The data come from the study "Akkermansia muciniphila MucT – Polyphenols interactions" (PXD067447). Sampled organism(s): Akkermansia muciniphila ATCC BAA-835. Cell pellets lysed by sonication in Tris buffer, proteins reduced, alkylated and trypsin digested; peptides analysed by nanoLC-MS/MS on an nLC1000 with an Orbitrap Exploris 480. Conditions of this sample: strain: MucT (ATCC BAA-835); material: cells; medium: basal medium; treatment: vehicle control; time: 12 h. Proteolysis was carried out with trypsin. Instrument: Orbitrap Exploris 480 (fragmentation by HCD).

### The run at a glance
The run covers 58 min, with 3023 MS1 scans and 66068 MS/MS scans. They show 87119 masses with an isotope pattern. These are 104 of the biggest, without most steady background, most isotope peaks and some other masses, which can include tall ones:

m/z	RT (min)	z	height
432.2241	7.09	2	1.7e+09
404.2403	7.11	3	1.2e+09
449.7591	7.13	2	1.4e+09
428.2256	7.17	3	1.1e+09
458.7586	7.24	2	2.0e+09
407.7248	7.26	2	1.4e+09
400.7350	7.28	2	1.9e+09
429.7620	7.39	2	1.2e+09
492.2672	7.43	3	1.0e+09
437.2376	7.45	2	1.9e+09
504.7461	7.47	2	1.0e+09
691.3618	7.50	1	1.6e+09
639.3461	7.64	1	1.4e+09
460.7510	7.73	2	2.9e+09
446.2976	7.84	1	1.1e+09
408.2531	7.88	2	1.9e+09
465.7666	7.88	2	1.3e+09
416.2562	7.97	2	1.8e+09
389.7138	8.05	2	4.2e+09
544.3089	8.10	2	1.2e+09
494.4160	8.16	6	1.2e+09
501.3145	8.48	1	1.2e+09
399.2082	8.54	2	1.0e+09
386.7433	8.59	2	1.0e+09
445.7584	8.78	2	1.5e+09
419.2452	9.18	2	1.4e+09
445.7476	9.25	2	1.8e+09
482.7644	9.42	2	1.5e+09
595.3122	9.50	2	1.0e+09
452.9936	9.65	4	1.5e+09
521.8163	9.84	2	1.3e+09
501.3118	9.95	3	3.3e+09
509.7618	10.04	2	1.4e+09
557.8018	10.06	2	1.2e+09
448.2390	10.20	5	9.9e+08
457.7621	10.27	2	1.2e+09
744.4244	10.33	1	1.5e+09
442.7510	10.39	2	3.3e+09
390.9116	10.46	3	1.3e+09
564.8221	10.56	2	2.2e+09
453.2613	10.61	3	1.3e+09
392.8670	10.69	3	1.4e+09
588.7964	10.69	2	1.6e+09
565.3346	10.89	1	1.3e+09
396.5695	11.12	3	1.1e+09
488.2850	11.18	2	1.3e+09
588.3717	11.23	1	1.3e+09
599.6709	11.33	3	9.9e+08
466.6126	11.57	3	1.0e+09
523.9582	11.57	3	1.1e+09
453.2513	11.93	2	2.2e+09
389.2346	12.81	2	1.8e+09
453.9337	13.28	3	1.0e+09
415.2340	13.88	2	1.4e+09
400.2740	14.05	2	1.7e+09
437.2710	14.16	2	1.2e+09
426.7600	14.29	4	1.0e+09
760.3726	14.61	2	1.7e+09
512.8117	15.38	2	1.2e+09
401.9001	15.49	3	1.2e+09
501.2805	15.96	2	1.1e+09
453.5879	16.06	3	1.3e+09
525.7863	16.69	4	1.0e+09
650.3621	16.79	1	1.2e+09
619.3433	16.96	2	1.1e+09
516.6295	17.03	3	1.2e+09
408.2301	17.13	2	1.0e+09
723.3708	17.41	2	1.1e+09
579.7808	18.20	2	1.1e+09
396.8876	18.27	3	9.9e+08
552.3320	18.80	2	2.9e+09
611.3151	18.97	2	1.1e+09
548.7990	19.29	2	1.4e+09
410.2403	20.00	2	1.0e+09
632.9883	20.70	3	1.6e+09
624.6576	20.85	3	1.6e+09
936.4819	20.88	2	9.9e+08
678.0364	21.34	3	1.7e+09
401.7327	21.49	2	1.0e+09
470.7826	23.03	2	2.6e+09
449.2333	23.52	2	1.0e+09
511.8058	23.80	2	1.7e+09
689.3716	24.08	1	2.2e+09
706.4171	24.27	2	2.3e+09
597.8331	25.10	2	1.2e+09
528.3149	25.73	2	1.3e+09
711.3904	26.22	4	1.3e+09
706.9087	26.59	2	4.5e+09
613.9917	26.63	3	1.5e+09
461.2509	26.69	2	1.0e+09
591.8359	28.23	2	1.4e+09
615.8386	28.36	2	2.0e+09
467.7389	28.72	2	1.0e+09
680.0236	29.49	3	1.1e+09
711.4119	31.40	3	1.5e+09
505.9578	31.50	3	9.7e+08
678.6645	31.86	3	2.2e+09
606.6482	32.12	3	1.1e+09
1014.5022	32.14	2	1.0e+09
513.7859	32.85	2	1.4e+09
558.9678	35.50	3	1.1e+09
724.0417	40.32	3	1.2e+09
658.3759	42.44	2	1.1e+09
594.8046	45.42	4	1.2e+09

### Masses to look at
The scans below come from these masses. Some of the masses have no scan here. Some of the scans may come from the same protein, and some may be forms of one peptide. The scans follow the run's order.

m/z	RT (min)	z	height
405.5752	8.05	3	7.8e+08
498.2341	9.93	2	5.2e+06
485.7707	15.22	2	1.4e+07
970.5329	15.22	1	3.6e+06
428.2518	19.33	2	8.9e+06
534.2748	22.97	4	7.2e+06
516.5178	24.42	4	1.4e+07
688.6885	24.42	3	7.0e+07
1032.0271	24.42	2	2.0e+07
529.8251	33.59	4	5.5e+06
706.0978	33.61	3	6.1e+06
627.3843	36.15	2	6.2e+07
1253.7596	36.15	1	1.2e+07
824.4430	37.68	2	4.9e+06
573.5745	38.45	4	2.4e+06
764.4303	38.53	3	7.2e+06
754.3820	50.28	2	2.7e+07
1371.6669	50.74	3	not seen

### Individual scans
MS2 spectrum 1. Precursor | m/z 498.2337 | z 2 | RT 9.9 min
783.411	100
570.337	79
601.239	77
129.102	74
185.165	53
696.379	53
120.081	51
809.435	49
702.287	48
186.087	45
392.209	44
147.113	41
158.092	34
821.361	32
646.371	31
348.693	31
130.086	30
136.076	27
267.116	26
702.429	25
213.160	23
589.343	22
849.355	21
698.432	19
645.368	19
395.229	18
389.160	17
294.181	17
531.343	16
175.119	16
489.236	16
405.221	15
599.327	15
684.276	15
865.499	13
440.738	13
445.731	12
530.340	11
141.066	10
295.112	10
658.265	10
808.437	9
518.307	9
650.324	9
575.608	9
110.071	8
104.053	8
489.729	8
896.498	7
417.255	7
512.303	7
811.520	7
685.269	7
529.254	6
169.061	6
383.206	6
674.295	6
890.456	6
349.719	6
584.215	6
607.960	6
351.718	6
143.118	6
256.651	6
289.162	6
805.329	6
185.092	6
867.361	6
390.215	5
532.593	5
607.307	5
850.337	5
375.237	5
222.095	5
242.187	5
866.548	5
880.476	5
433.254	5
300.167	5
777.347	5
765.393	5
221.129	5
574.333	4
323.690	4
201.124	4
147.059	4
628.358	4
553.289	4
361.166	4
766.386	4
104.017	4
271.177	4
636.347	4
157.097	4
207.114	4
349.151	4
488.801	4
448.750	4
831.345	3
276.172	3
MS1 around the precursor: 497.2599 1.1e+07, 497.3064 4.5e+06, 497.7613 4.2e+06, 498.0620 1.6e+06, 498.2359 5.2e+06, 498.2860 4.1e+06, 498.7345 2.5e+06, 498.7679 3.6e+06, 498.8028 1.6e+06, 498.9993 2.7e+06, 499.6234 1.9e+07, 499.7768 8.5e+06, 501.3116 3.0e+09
Annotation: 120.081 [immonium F], 129.102 [y(1)-H2O], 130.086 [y(1)-NH3], 147.113 [y(1)], 276.172 [y(2)-H2O], 294.181 [y(2)], 361.166 [a(3)], 389.160 [b(3)], 395.229 [y(3)], 584.215 [b(5)-NH3], 601.239 [b(5)], 607.307 [y(5)], 674.295 [a(6)], 684.276 [b(6)-H2O], 702.287 [b(6)], 821.361 [a(7)], 831.345 [b(7)-H2O], 849.355 [b(7)]
Best match: RCEPDTFK (98%)
Source protein: AMP-dependent synthetase and ligase (Amuc_1720, B2UMI2)
Probably mixed in: NAYDLKNR (2+, m/z 497.26): 175.119 [y(1)], 186.087 [b(2)], 289.162 [y(2)], 349.151 [b(3)], 417.255 [y(3)], 530.340 [y(4)], 645.368 [y(5)]

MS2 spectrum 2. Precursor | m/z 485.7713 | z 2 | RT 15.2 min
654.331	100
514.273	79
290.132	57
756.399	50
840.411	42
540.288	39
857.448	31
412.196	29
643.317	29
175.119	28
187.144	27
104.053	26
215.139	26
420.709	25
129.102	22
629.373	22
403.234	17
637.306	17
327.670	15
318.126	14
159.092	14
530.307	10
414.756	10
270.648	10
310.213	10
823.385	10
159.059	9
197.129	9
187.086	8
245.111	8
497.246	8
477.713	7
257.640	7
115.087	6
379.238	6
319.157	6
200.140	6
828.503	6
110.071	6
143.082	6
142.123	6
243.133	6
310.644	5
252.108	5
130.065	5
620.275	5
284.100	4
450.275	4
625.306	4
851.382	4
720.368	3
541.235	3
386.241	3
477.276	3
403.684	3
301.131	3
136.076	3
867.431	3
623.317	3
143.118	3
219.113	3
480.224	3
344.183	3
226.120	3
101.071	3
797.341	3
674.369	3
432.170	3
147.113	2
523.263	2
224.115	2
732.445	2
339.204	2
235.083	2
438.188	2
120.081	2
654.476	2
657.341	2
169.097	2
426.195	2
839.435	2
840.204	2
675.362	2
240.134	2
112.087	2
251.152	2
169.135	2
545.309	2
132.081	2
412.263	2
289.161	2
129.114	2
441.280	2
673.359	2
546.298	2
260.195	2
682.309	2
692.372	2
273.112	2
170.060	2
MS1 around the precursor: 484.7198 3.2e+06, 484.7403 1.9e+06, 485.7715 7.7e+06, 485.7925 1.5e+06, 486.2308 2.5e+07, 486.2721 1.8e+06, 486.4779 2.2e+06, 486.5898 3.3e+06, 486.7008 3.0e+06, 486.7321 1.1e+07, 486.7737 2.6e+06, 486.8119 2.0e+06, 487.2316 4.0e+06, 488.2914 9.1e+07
Annotation: 101.071 [immonium Q], 112.087 [immonium R-NH3], 129.114 [immonium R], 175.119 [y(1)], 187.144 [a(2)], 197.129 [b(2)-H2O], 215.139 [b(2)], 257.640 [y(4) 2+], 289.161 [y(2)], 310.213 [b(3)-H2O], 344.183 [int(TLE)], 420.709 [y(7)-NH3 2+], 497.246 [y(4)-NH3], 514.273 [y(4)], 625.306 [y(5)-H2O], 643.317 [y(5)], 756.399 [y(6)], 839.435 [y(7)-H2O], 857.448 [y(7)]
Best match: ITLEPQNR (99%)
Source protein: AMP-dependent synthetase and ligase (Amuc_1720, B2UMI2)
Probably mixed in: MWNHLDR (2+, m/z 486.23): 318.126 [b(2)], 432.170 [b(3)], 540.288 [y(4)], 654.331 [y(5)], 682.309 [b(5)], 797.341 [b(6)], 840.411 [y(6)]

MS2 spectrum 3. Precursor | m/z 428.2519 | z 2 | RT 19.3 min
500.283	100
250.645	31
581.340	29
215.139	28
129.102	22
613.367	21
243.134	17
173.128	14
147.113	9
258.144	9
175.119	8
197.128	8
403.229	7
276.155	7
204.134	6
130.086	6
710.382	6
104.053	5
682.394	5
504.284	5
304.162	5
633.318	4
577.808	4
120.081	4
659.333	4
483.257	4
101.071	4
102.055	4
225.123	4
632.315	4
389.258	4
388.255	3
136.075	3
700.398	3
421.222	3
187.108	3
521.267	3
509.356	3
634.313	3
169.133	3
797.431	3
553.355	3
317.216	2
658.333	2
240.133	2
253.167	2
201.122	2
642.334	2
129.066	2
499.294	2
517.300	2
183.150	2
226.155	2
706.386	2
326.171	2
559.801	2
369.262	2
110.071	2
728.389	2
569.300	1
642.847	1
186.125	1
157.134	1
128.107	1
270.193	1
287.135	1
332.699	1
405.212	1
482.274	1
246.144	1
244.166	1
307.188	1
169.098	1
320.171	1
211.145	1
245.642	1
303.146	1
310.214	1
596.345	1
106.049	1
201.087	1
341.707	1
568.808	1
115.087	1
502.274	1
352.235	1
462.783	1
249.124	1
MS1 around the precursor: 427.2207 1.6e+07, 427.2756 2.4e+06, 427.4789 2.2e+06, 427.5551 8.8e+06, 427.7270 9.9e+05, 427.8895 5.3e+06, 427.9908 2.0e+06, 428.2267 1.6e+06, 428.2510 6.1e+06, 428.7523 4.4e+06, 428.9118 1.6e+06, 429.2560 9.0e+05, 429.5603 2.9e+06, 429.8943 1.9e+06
Annotation: 102.055 [a(1)], 169.133 [int(PV-CO)], 175.119 [y(1)], 183.150 [int(IP-CO)], 197.128 [int(PV)], 211.145 [int(IP)], 215.139 [a(2)], 225.123 [b(2)-H2O], 243.134 [b(2)], 250.645 [y(4) 2+], 287.135 [y(2)-NH3], 304.162 [y(2)], 307.188 [y(5) 2+], 310.214 [int(IPV)], 326.171 [int(PVE)], 403.229 [y(3)], 482.274 [y(4)-H2O], 483.257 [y(4)-NH3], 500.283 [y(4)], 596.345 [y(5)-NH3], 613.367 [y(5)]
Best match: EIIPVER (99%)
Source protein: AMP-dependent synthetase and ligase (Amuc_1720, B2UMI2)
Probably mixed in: YRTPNMEALGK (3+, m/z 427.22): 147.113 [y(1)], 204.134 [y(2)], 317.216 [y(3)], 320.171 [b(2)], 388.255 [y(4)], 421.222 [b(3)], 517.300 [y(5)], 632.315 [b(5)]

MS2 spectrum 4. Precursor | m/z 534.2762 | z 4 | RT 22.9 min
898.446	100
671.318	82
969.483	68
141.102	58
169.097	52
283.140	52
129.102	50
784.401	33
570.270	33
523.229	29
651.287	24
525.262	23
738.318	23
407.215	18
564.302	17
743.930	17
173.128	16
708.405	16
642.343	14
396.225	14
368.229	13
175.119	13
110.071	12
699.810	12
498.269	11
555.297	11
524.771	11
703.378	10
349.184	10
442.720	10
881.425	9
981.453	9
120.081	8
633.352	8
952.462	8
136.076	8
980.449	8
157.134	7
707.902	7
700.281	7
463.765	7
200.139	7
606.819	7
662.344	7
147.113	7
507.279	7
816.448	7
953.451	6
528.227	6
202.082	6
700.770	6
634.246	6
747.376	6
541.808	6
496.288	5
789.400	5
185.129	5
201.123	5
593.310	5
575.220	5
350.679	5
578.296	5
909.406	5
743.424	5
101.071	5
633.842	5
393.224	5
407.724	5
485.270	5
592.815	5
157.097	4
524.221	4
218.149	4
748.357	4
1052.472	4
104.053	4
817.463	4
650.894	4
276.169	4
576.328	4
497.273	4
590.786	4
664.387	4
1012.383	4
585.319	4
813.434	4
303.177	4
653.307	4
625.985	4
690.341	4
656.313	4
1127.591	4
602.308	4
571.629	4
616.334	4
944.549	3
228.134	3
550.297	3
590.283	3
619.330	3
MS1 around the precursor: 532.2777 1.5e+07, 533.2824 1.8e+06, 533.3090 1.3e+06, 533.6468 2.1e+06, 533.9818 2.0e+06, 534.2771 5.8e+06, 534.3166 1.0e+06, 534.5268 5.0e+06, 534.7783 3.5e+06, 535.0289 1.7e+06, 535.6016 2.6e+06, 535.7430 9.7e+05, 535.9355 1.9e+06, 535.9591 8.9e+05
Annotation: 101.071 [immonium Q], 110.071 [immonium H], 129.102 [a(2)], 157.097 [b(2)], 175.119 [y(1)], 303.177 [b(6) 2+], 349.184 [y(3)], 485.270 [b(9) 2+], 523.229 [y(4)], 541.808 [b(10) 2+], 576.328 [b(11)-H2O 2+], 585.319 [b(11) 2+], 633.842 [b(12)-NH3 2+], 642.343 [b(12) 2+], 651.287 [y(5)], 738.318 [y(6)], 1052.472 [y(9)]
Best match: GVPLTHHNLLSNISQC[Propionamide]SSR (90%)
Source protein: AMP-dependent synthetase and ligase (Amuc_1720, B2UMI2)

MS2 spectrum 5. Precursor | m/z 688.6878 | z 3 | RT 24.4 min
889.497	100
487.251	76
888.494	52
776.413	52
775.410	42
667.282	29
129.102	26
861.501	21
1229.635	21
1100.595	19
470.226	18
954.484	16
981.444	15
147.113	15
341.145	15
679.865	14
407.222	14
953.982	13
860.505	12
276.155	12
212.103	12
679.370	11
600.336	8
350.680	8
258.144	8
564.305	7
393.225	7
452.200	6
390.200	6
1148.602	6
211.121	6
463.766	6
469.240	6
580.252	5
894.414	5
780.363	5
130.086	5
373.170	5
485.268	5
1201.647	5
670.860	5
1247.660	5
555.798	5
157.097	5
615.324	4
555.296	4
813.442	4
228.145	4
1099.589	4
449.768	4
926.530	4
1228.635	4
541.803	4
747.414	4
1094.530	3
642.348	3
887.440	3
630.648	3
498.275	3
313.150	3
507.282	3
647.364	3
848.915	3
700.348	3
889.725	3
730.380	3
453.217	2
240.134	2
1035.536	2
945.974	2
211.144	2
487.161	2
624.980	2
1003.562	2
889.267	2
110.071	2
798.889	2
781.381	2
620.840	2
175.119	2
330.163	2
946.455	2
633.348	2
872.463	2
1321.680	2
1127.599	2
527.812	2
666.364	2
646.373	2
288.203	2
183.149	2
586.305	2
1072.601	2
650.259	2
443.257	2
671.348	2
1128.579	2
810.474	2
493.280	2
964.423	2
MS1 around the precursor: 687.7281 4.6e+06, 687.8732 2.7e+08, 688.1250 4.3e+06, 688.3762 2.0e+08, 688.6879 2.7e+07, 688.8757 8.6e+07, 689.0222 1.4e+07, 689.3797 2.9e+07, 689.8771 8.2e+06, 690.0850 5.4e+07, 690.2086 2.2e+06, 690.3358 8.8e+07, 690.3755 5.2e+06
Annotation: 110.071 [immonium H], 129.102 [a(2)], 157.097 [b(2)], 175.119 [y(1)], 485.268 [b(9) 2+], 580.252 [y(5)], 633.348 [b(12)-H2O 2+], 642.348 [b(12) 2+], 650.259 [y(6)-NH3], 667.282 [y(6)], 780.363 [y(7)], 848.915 [y(15) 2+], 894.414 [y(8)], 953.982 [y(17) 2+], 954.484 [y(17) 2+ M+1], 964.423 [y(9)-NH3], 981.444 [y(9)], 1094.530 [y(10)]
Best match: GVPLTHHNLLSNISQCSSR isolated at M+1 (99%)
Source protein: AMP-dependent synthetase and ligase (Amuc_1720, B2UMI2)

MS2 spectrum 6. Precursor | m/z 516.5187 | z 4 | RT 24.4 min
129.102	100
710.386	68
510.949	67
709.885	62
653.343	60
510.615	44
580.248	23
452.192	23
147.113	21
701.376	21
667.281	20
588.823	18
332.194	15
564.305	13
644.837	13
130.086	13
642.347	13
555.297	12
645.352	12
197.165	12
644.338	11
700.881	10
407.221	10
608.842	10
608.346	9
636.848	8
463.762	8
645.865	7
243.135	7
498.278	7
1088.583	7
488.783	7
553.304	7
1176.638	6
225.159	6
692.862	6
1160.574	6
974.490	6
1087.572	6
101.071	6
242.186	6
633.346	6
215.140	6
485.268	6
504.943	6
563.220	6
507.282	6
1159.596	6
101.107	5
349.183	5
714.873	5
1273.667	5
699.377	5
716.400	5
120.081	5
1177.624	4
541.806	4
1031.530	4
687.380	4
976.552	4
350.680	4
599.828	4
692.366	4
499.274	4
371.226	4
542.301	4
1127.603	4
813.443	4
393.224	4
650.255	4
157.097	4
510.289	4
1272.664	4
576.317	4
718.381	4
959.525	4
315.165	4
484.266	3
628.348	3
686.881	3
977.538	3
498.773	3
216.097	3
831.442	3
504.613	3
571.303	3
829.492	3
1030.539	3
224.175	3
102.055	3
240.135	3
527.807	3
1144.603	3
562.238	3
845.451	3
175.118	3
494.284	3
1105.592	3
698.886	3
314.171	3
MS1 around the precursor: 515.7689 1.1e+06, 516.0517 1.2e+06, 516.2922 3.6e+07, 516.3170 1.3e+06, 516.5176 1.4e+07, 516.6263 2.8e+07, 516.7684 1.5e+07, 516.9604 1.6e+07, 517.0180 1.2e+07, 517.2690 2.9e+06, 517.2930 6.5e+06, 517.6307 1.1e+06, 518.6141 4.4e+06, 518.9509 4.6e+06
Against scan 4, the neutral mass is about 71.03 Da lighter. Shared peaks include that scan's b(2), b(9) 2+, b(10) 2+, b(12) 2+, y(1) and y(3). Moved by the same mass: scan 4's y(4) to 452.192, y(5) to 580.248, y(6) to 667.281.
Annotation: 101.071 [immonium Q], 129.102 [a(2)], 157.097 [b(2)], 175.118 [y(1)], 315.165 [int(LSN)], 349.183 [y(3)], 452.192 [y(4)], 485.268 [b(9) 2+], 541.806 [b(10) 2+], 562.238 [y(5)-H2O], 563.220 [y(5)-NH3], 576.317 [b(11)-H2O 2+], 580.248 [y(5)], 633.346 [b(12)-H2O 2+], 642.347 [b(12) 2+], 650.255 [y(6)-NH3], 667.281 [y(6)], 698.886 [b(13) 2+]
Best match: GVPLTHHNLLSNISQCSSR (99%)
Source protein: AMP-dependent synthetase and ligase (Amuc_1720, B2UMI2)
Probably mixed in: KLEAEFIRLDGQK (3+, m/z 516.29): 147.113 [y(1)], 242.186 [b(2)], 332.194 [y(3)], 371.226 [b(3)], 716.400 [y(6)], 718.381 [b(6)], 829.492 [y(7)], 976.552 [y(8)], 1105.592 [y(9)], 1176.638 [y(10)]

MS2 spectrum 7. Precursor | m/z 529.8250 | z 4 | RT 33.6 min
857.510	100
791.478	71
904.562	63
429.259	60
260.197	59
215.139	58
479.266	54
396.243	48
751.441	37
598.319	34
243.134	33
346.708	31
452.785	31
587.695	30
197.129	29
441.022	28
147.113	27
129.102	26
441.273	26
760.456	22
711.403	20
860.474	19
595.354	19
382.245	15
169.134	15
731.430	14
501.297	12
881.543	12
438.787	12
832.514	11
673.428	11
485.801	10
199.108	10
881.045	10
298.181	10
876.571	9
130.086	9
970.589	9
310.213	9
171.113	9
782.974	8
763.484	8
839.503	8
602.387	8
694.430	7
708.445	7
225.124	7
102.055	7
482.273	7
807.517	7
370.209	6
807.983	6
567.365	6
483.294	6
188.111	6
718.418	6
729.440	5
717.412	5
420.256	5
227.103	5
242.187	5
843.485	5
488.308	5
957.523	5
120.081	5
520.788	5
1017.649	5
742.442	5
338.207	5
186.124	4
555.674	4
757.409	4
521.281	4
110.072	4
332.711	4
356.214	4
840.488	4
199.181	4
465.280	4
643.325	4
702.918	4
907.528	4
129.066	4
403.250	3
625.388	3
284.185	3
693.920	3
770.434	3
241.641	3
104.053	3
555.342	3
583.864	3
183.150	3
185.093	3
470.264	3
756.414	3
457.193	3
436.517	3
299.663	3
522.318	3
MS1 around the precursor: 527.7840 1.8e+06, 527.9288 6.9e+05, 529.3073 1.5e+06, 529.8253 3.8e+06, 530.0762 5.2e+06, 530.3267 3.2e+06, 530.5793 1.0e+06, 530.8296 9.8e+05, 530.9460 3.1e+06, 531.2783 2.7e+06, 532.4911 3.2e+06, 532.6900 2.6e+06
Annotation: 102.055 [a(1)], 129.102 [y(1)-H2O], 130.086 [y(1)-NH3], 147.113 [y(1)], 215.139 [a(2)], 225.124 [b(2)-H2O], 242.187 [y(2)-H2O], 243.134 [b(2)], 260.197 [y(2)], 310.213 [int(IPV)], 338.207 [b(3)-H2O], 370.209 [int(PSGK)], 420.256 [y(8)-H2O 2+], 429.259 [y(8) 2+], 441.022 [y(16) 4+], 441.273 [y(16) 4+ M+1], 482.273 [int(PVER)], 483.294 [int(PSGKL)], 485.801 [y(9) 2+], 488.308 [y(4)], 522.318 [y(14) 3+], 555.342 [y(15) 3+], 555.674 [y(15) 3+ M+1], 583.864 [y(11) 2+], 587.695 [y(16) 3+], 595.354 [int(PVERI)], 598.319 [int(PSGKLD)], 625.388 [y(17) 3+], 673.428 [y(6)], 742.442 [y(7)-H2O], 760.456 [y(7)], 782.974 [y(14) 2+], 832.514 [y(15) 2+], 839.503 [y(8)-H2O], 840.488 [y(8)-NH3], 857.510 [y(8)], 970.589 [y(9)]
Best match: EIIPVERIPVLPSGKLDIK (99%)
Source protein: AMP-dependent synthetase and ligase (Amuc_1720, B2UMI2)

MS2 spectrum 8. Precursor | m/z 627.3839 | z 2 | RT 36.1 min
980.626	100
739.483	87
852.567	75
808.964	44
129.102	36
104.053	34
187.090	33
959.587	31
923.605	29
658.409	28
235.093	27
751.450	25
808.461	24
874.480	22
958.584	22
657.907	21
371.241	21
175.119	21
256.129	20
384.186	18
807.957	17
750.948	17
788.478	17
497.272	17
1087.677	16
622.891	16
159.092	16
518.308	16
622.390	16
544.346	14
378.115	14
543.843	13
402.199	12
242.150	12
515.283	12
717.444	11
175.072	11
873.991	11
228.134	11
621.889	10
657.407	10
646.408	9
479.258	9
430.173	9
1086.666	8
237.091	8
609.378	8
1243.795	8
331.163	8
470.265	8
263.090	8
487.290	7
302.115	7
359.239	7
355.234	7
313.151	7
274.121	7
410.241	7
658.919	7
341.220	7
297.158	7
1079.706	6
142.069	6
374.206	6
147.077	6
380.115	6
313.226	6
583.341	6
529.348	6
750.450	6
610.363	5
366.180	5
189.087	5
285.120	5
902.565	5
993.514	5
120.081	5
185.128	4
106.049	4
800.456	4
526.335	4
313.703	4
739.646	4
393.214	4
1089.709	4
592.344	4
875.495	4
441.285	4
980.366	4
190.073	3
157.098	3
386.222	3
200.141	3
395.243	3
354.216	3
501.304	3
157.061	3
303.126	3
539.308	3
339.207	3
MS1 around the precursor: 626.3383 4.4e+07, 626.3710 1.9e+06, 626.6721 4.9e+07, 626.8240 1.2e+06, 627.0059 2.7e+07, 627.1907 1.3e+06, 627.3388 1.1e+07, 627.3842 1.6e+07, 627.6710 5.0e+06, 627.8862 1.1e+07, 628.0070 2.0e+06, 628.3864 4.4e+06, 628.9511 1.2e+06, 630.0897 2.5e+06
Annotation: 147.077 [a(2)], 157.061 [b(2)-H2O], 175.072 [b(2)], 175.119 [y(1)], 228.134 [int(VGA)], 242.150 [int(GAL)], 256.129 [b(3)-H2O], 313.151 [b(4)-H2O], 313.703 [y(6) 2+], 331.163 [b(4)], 341.220 [int(VGAL)], 355.234 [int(GALL)], 359.239 [y(3)], 374.206 [a(5)], 384.186 [b(5)-H2O], 402.199 [b(5)], 487.290 [a(6)], 497.272 [b(6)-H2O], 515.283 [b(6)], 529.348 [y(5)], 609.378 [y(6)-NH3], 610.363 [b(7)-H2O], 739.483 [y(7)], 852.567 [y(8)], 923.605 [y(9)], 980.626 [y(10)]
Best match: SSVGALLPGIAIR (99%)
Source protein: AMP-dependent synthetase and ligase (Amuc_1720, B2UMI2)
Probably mixed in: MMDWAGVKGLAAKFPVR (3+, m/z 626.34): 263.090 [b(2)], 371.241 [y(3)], 378.115 [b(3)], 518.308 [y(4)], 646.408 [y(5)], 717.444 [y(6)], 788.478 [y(7)], 958.584 [y(9)]

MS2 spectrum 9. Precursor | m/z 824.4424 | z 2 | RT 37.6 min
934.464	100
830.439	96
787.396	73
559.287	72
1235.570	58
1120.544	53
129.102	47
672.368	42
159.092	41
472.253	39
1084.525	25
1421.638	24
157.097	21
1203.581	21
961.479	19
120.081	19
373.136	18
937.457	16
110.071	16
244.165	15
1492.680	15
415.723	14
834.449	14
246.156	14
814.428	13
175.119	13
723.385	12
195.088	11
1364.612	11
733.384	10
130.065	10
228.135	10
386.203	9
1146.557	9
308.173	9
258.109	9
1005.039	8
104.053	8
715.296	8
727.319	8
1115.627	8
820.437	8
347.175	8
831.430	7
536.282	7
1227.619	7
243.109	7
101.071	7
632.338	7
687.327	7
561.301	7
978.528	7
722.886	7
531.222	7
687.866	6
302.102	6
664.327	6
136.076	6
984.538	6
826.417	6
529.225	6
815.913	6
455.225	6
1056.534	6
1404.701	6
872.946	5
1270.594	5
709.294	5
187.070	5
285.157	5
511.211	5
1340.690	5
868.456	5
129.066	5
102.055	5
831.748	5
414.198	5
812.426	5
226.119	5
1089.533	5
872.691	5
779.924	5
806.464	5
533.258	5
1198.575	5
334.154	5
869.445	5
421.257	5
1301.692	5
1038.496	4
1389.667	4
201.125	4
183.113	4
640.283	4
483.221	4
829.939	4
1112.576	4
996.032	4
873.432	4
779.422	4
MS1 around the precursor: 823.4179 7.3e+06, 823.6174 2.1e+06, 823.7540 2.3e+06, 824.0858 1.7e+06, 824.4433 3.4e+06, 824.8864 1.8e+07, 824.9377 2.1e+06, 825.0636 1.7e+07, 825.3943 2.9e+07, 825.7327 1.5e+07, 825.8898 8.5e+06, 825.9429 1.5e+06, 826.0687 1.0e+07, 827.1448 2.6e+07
Annotation: 101.071 [immonium Q], 110.071 [immonium H], 129.102 [y(1)-H2O], 159.092 [immonium W], 195.088 [b(2)], 244.165 [y(2)], 308.173 [b(3)], 347.175 [y(3)], 421.257 [b(4)], 533.258 [y(4)], 536.282 [b(5)], 814.428 [y(7)], 815.913 [precursor-NH3 2+], 834.449 [b(8)], 984.538 [y(9)], 1112.576 [y(10)], 1115.627 [b(11)], 1227.619 [y(11)], 1301.692 [b(12)], 1340.690 [y(12)], 1404.701 [b(13)]
Best match: HGLIDQGLPALWCPK (90%)
Source protein: AMP-dependent synthetase and ligase (Amuc_1720, B2UMI2)
Probably mixed in: GVAGEDWFDISPEAR (2+, m/z 824.89): 157.097 [b(2)], 175.119 [y(1)], 228.135 [b(3)], 246.156 [y(2)], 285.157 [b(4)], 414.198 [b(5)], 472.253 [y(4)], 529.225 [b(6)], 559.287 [y(5)], 672.368 [y(6)], 787.396 [y(7)], 934.464 [y(8)], 1120.544 [y(9)], 1235.570 [y(10)], 1364.612 [y(11)], 1421.638 [y(12)], 1492.680 [y(13)]

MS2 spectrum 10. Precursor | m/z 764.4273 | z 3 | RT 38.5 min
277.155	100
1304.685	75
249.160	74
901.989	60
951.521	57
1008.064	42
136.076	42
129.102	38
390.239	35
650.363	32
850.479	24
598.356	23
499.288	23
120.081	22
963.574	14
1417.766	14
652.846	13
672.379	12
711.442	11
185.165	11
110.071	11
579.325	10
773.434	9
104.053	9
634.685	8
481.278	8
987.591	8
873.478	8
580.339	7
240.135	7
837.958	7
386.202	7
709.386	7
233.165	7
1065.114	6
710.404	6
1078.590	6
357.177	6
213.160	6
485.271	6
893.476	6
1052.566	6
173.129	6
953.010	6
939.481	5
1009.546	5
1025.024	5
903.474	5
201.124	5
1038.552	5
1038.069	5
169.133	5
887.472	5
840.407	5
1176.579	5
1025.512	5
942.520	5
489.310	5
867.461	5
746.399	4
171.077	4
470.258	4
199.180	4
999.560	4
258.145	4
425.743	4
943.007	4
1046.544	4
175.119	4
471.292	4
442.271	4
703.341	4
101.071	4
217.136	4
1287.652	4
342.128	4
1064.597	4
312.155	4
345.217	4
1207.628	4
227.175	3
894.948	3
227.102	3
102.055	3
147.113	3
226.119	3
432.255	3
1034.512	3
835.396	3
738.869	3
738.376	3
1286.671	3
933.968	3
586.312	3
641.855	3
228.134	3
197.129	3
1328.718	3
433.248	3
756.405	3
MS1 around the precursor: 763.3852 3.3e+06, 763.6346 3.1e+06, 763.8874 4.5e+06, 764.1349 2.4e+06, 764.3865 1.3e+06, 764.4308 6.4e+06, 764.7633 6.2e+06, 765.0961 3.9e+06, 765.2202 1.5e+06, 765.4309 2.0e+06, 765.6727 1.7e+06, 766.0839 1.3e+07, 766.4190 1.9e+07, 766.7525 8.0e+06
Annotation: 102.055 [immonium E], 120.081 [immonium F], 129.102 [y(1)-H2O], 136.076 [immonium Y], 147.113 [y(1)], 173.129 [int(LS-CO)], 185.165 [int(IV-CO)], 199.180 [int(LI-CO)], 201.124 [int(LS)], 213.160 [int(IV)], 227.102 [int(PE)], 227.175 [int(LI)], 228.134 [int(VGA)], 249.160 [a(2)], 258.145 [y(2)-H2O], 277.155 [b(2)], 342.128 [int(PED)], 357.177 [int(VGAE)], 386.202 [int(GAEK)], 390.239 [b(3)], 425.743 [y(7) 2+], 432.255 [y(3)], 471.292 [b(4)-H2O], 489.310 [b(4)], 579.325 [y(4)], 634.685 [y(17) 3+], 650.363 [y(5)], 652.846 [y(11) 2+], 672.379 [y(18) 3+], 709.386 [y(12) 2+], 746.399 [b(7)], 756.405 [b(14)-NH3 2+], 773.434 [y(13) 2+], 837.958 [y(14) 2+], 850.479 [y(7)], 873.478 [y(15) 2+], 893.476 [y(16)-NH3 2+], 901.989 [y(16) 2+], 942.520 [y(17)-H2O 2+], 943.007 [y(17)-NH3 2+], 951.521 [y(17) 2+], 963.574 [y(8)], 987.591 [b(9)], 999.560 [b(18)-H2O 2+], 1008.064 [y(18) 2+], 1064.597 [y(19) 2+], 1078.590 [y(9)], 1207.628 [y(10)], 1286.671 [y(11)-H2O], 1287.652 [y(11)-NH3], 1304.685 [y(11)], 1328.718 [b(12)], 1417.766 [y(12)]
Best match: YLIVGAEKLPEDLSIAFREK (99%)
Source protein: AMP-dependent synthetase and ligase (Amuc_1720, B2UMI2)

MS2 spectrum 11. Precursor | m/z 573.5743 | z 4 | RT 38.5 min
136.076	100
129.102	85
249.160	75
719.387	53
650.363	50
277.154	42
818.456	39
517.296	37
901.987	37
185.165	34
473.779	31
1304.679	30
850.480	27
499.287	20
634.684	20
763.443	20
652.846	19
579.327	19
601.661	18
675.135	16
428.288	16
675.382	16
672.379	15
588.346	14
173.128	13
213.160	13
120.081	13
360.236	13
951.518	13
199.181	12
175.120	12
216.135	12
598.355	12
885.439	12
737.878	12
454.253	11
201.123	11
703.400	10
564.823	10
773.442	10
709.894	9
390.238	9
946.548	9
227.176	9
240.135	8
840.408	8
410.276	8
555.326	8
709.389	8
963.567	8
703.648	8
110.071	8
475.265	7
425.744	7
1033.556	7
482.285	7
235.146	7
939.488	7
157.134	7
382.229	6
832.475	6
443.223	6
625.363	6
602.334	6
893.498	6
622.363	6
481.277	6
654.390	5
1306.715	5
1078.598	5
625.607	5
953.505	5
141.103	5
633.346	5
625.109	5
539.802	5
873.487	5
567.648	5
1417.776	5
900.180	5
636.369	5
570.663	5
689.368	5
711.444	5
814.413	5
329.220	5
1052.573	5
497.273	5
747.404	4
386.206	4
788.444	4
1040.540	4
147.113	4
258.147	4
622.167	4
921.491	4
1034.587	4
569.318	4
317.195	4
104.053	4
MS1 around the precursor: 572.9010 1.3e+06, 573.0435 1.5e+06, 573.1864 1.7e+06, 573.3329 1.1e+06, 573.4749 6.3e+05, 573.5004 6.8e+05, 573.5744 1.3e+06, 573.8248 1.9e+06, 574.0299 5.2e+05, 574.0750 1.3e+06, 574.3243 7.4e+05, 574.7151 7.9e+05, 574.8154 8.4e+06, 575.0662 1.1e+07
Same neutral mass as scan 10, in a different charge state and at about the same time. Recurring here: scan 10's y(12), y(12) 2+, y(13) 2+, y(15) 2+, y(16) 2+, y(17) 2+, y(17) 3+ and y(18) 3+.
Annotation: 120.081 [immonium F], 129.102 [y(1)-H2O], 136.076 [immonium Y], 147.113 [y(1)], 173.128 [int(LS-CO)], 185.165 [int(IV-CO)], 199.181 [int(LI-CO)], 201.123 [int(LS)], 213.160 [int(IV)], 227.176 [int(LI)], 249.160 [a(2)], 258.147 [y(2)-H2O], 277.154 [b(2)], 382.229 [y(6) 2+], 386.206 [int(GAEK)], 390.238 [b(3)], 425.744 [y(7) 2+], 473.779 [y(8)-NH3 2+], 482.285 [y(8) 2+], 539.802 [y(9) 2+], 569.318 [precursor-NH3 4+], 579.327 [y(4)], 601.661 [y(16) 3+], 633.346 [y(5)-NH3], 634.684 [y(17) 3+], 650.363 [y(5)], 652.846 [y(11) 2+], 672.379 [y(18) 3+], 709.389 [y(12) 2+], 709.894 [y(12) 2+ M+1], 763.443 [y(6)], 773.442 [y(13) 2+], 832.475 [y(7)-H2O], 850.480 [y(7)], 873.487 [y(15) 2+], 901.987 [y(16) 2+], 946.548 [y(8)-NH3], 951.518 [y(17) 2+], 963.567 [y(8)], 1078.598 [y(9)], 1304.679 [y(11)], 1417.776 [y(12)]
Best match: YLIVGAEKLPEDLSIAFREK (99%)
Source protein: AMP-dependent synthetase and ligase (Amuc_1720, B2UMI2)

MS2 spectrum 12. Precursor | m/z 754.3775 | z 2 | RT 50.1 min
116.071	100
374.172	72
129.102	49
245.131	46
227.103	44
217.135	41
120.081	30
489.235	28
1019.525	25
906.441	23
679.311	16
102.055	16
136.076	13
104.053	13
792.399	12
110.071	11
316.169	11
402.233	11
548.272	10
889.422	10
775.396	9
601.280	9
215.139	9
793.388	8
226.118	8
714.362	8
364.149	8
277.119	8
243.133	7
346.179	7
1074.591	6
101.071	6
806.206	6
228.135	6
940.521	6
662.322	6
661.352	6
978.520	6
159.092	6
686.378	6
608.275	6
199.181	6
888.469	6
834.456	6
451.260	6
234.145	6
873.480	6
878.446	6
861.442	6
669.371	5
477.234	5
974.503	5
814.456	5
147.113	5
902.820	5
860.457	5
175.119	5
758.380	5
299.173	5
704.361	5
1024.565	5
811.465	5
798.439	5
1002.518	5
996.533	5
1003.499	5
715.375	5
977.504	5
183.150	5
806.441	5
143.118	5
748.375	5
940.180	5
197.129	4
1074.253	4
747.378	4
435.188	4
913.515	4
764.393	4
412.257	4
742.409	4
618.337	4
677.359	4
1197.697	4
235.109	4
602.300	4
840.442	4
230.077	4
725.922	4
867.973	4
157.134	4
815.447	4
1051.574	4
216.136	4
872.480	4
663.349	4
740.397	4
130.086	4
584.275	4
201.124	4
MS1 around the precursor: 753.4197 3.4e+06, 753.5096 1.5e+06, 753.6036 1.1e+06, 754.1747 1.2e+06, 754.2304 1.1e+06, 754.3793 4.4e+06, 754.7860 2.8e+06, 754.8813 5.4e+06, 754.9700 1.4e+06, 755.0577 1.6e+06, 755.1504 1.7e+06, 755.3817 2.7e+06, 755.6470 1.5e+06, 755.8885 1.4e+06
Annotation: 102.055 [immonium E], 104.053 [immonium M], 116.071 [y(1)], 120.081 [immonium F], 136.076 [immonium Y], 217.135 [a(2)], 227.103 [y(2)-H2O], 228.135 [int(LN)], 235.109 [int(AY)], 245.131 [b(2)], 277.119 [int(FE)], 299.173 [int(ALN)], 316.169 [b(3)], 364.149 [int(AYE)], 374.172 [y(3)-H2O], 412.257 [int(ALNI)], 435.188 [int(AYEA)], 477.234 [int(LAYE)], 489.235 [y(4)], 608.275 [b(5)], 679.311 [b(6)], 792.399 [b(7)], 878.446 [a(8)], 889.422 [b(8)-NH3], 906.441 [b(8)], 1019.525 [b(9)]
Best match: MLAYEALNIPFEP (99%)
Source protein: AMP-dependent synthetase and ligase (Amuc_1720, B2UMI2)

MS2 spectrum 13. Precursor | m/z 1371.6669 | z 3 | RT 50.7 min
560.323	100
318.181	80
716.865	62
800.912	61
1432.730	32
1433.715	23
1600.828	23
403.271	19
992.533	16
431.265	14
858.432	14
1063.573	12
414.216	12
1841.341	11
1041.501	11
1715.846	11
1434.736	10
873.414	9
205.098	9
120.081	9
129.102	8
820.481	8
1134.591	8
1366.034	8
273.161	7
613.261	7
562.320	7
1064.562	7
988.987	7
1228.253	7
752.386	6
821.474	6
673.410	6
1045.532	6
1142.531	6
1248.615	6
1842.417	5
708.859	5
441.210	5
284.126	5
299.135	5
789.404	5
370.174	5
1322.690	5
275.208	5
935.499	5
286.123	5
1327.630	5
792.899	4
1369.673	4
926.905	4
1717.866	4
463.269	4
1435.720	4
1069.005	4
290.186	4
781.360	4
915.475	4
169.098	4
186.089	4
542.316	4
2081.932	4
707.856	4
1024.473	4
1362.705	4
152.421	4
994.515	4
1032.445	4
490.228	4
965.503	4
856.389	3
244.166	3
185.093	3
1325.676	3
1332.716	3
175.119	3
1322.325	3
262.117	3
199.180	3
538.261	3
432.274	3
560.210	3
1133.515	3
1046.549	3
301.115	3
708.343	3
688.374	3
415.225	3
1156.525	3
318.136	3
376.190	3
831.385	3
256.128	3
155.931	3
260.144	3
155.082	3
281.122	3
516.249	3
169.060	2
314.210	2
Annotation: 120.081 [immonium F], 129.102 [y(1)-H2O], 155.082 [int(PG)], 169.098 [int(PA)], 185.093 [int(SP)], 186.089 [int(NA)], 205.098 [b(2)], 256.128 [int(ASP)], 260.144 [int(MK)], 262.117 [int(NF)], 275.208 [y(2)], 284.126 [int(DPA)], 286.123 [int(PGM)], 290.186 [a(3)], 299.135 [int(PSN)], 318.181 [b(3)], 370.174 [int(APSN)], 376.190 [int(FID)], 403.271 [a(4)], 414.216 [int(PGMK)], 431.265 [b(4)], 441.210 [int(PSNAA)], 463.269 [y(4)], 490.228 [int(NFID)], 538.261 [int(PAPSNA)], 560.323 [y(5)], 673.410 [y(6)], 707.856 [y(14)-H2O 2+], 708.343 [y(14)-NH3 2+], 716.865 [y(14) 2+], 752.386 [y(15) 2+], 800.912 [y(16) 2+], 820.481 [y(7)], 858.432 [y(17) 2+], 935.499 [y(8)], 992.533 [y(9)], 1045.532 [y(20) 2+], 1046.549 [y(10)-NH3], 1063.573 [y(10)], 1134.591 [y(11)], 1432.730 [y(14)], 1600.828 [y(16)], 1715.846 [y(17)]
Best match: FGIIPCEGYGLTEASPVCSVNFIDPAPSNAAGDFIPGMKK (90%)
Source protein: AMP-dependent synthetase and ligase (Amuc_1720, B2UMI2)

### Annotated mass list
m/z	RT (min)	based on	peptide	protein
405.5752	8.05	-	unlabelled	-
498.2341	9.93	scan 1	RCEPDTFK	AMP-dependent synthetase and ligase (B2UMI2)
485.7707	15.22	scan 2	ITLEPQNR	AMP-dependent synthetase and ligase (B2UMI2)
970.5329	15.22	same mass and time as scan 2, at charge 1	ITLEPQNR	AMP-dependent synthetase and ligase (B2UMI2)
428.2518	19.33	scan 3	EIIPVER	AMP-dependent synthetase and ligase (B2UMI2)
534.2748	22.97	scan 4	GVPLTHHNLLSNISQC[Propionamide]SSR	AMP-dependent synthetase and ligase (B2UMI2)
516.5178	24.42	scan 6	GVPLTHHNLLSNISQCSSR	AMP-dependent synthetase and ligase (B2UMI2)
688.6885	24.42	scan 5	GVPLTHHNLLSNISQCSSR isolated at M+1	AMP-dependent synthetase and ligase (B2UMI2)
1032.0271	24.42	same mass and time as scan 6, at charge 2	GVPLTHHNLLSNISQCSSR	AMP-dependent synthetase and ligase (B2UMI2)
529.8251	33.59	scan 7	EIIPVERIPVLPSGKLDIK	AMP-dependent synthetase and ligase (B2UMI2)
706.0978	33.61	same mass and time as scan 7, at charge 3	EIIPVERIPVLPSGKLDIK	AMP-dependent synthetase and ligase (B2UMI2)
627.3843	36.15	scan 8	SSVGALLPGIAIR	AMP-dependent synthetase and ligase (B2UMI2)
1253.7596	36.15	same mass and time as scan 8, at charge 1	SSVGALLPGIAIR	AMP-dependent synthetase and ligase (B2UMI2)
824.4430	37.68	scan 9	HGLIDQGLPALWCPK	AMP-dependent synthetase and ligase (B2UMI2)
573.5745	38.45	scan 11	YLIVGAEKLPEDLSIAFREK	AMP-dependent synthetase and ligase (B2UMI2)
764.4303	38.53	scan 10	YLIVGAEKLPEDLSIAFREK	AMP-dependent synthetase and ligase (B2UMI2)
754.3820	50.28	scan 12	MLAYEALNIPFEP	AMP-dependent synthetase and ligase (B2UMI2)
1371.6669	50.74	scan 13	FGIIPCEGYGLTEASPVCSVNFIDPAPSNAAGDFIPGMKK	AMP-dependent synthetase and ligase (B2UMI2)

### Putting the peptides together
- Scans 1, 2, 3, 4, 5, 6, 7, 8, 9, 10, 11, 12 and 13: 10 peptides of AMP-dependent synthetase and ligase (Amuc_1720, B2UMI2). These scans cover residues 364-390, 454-461, 465-537, 671-704 and 708-720 of its 720 residues.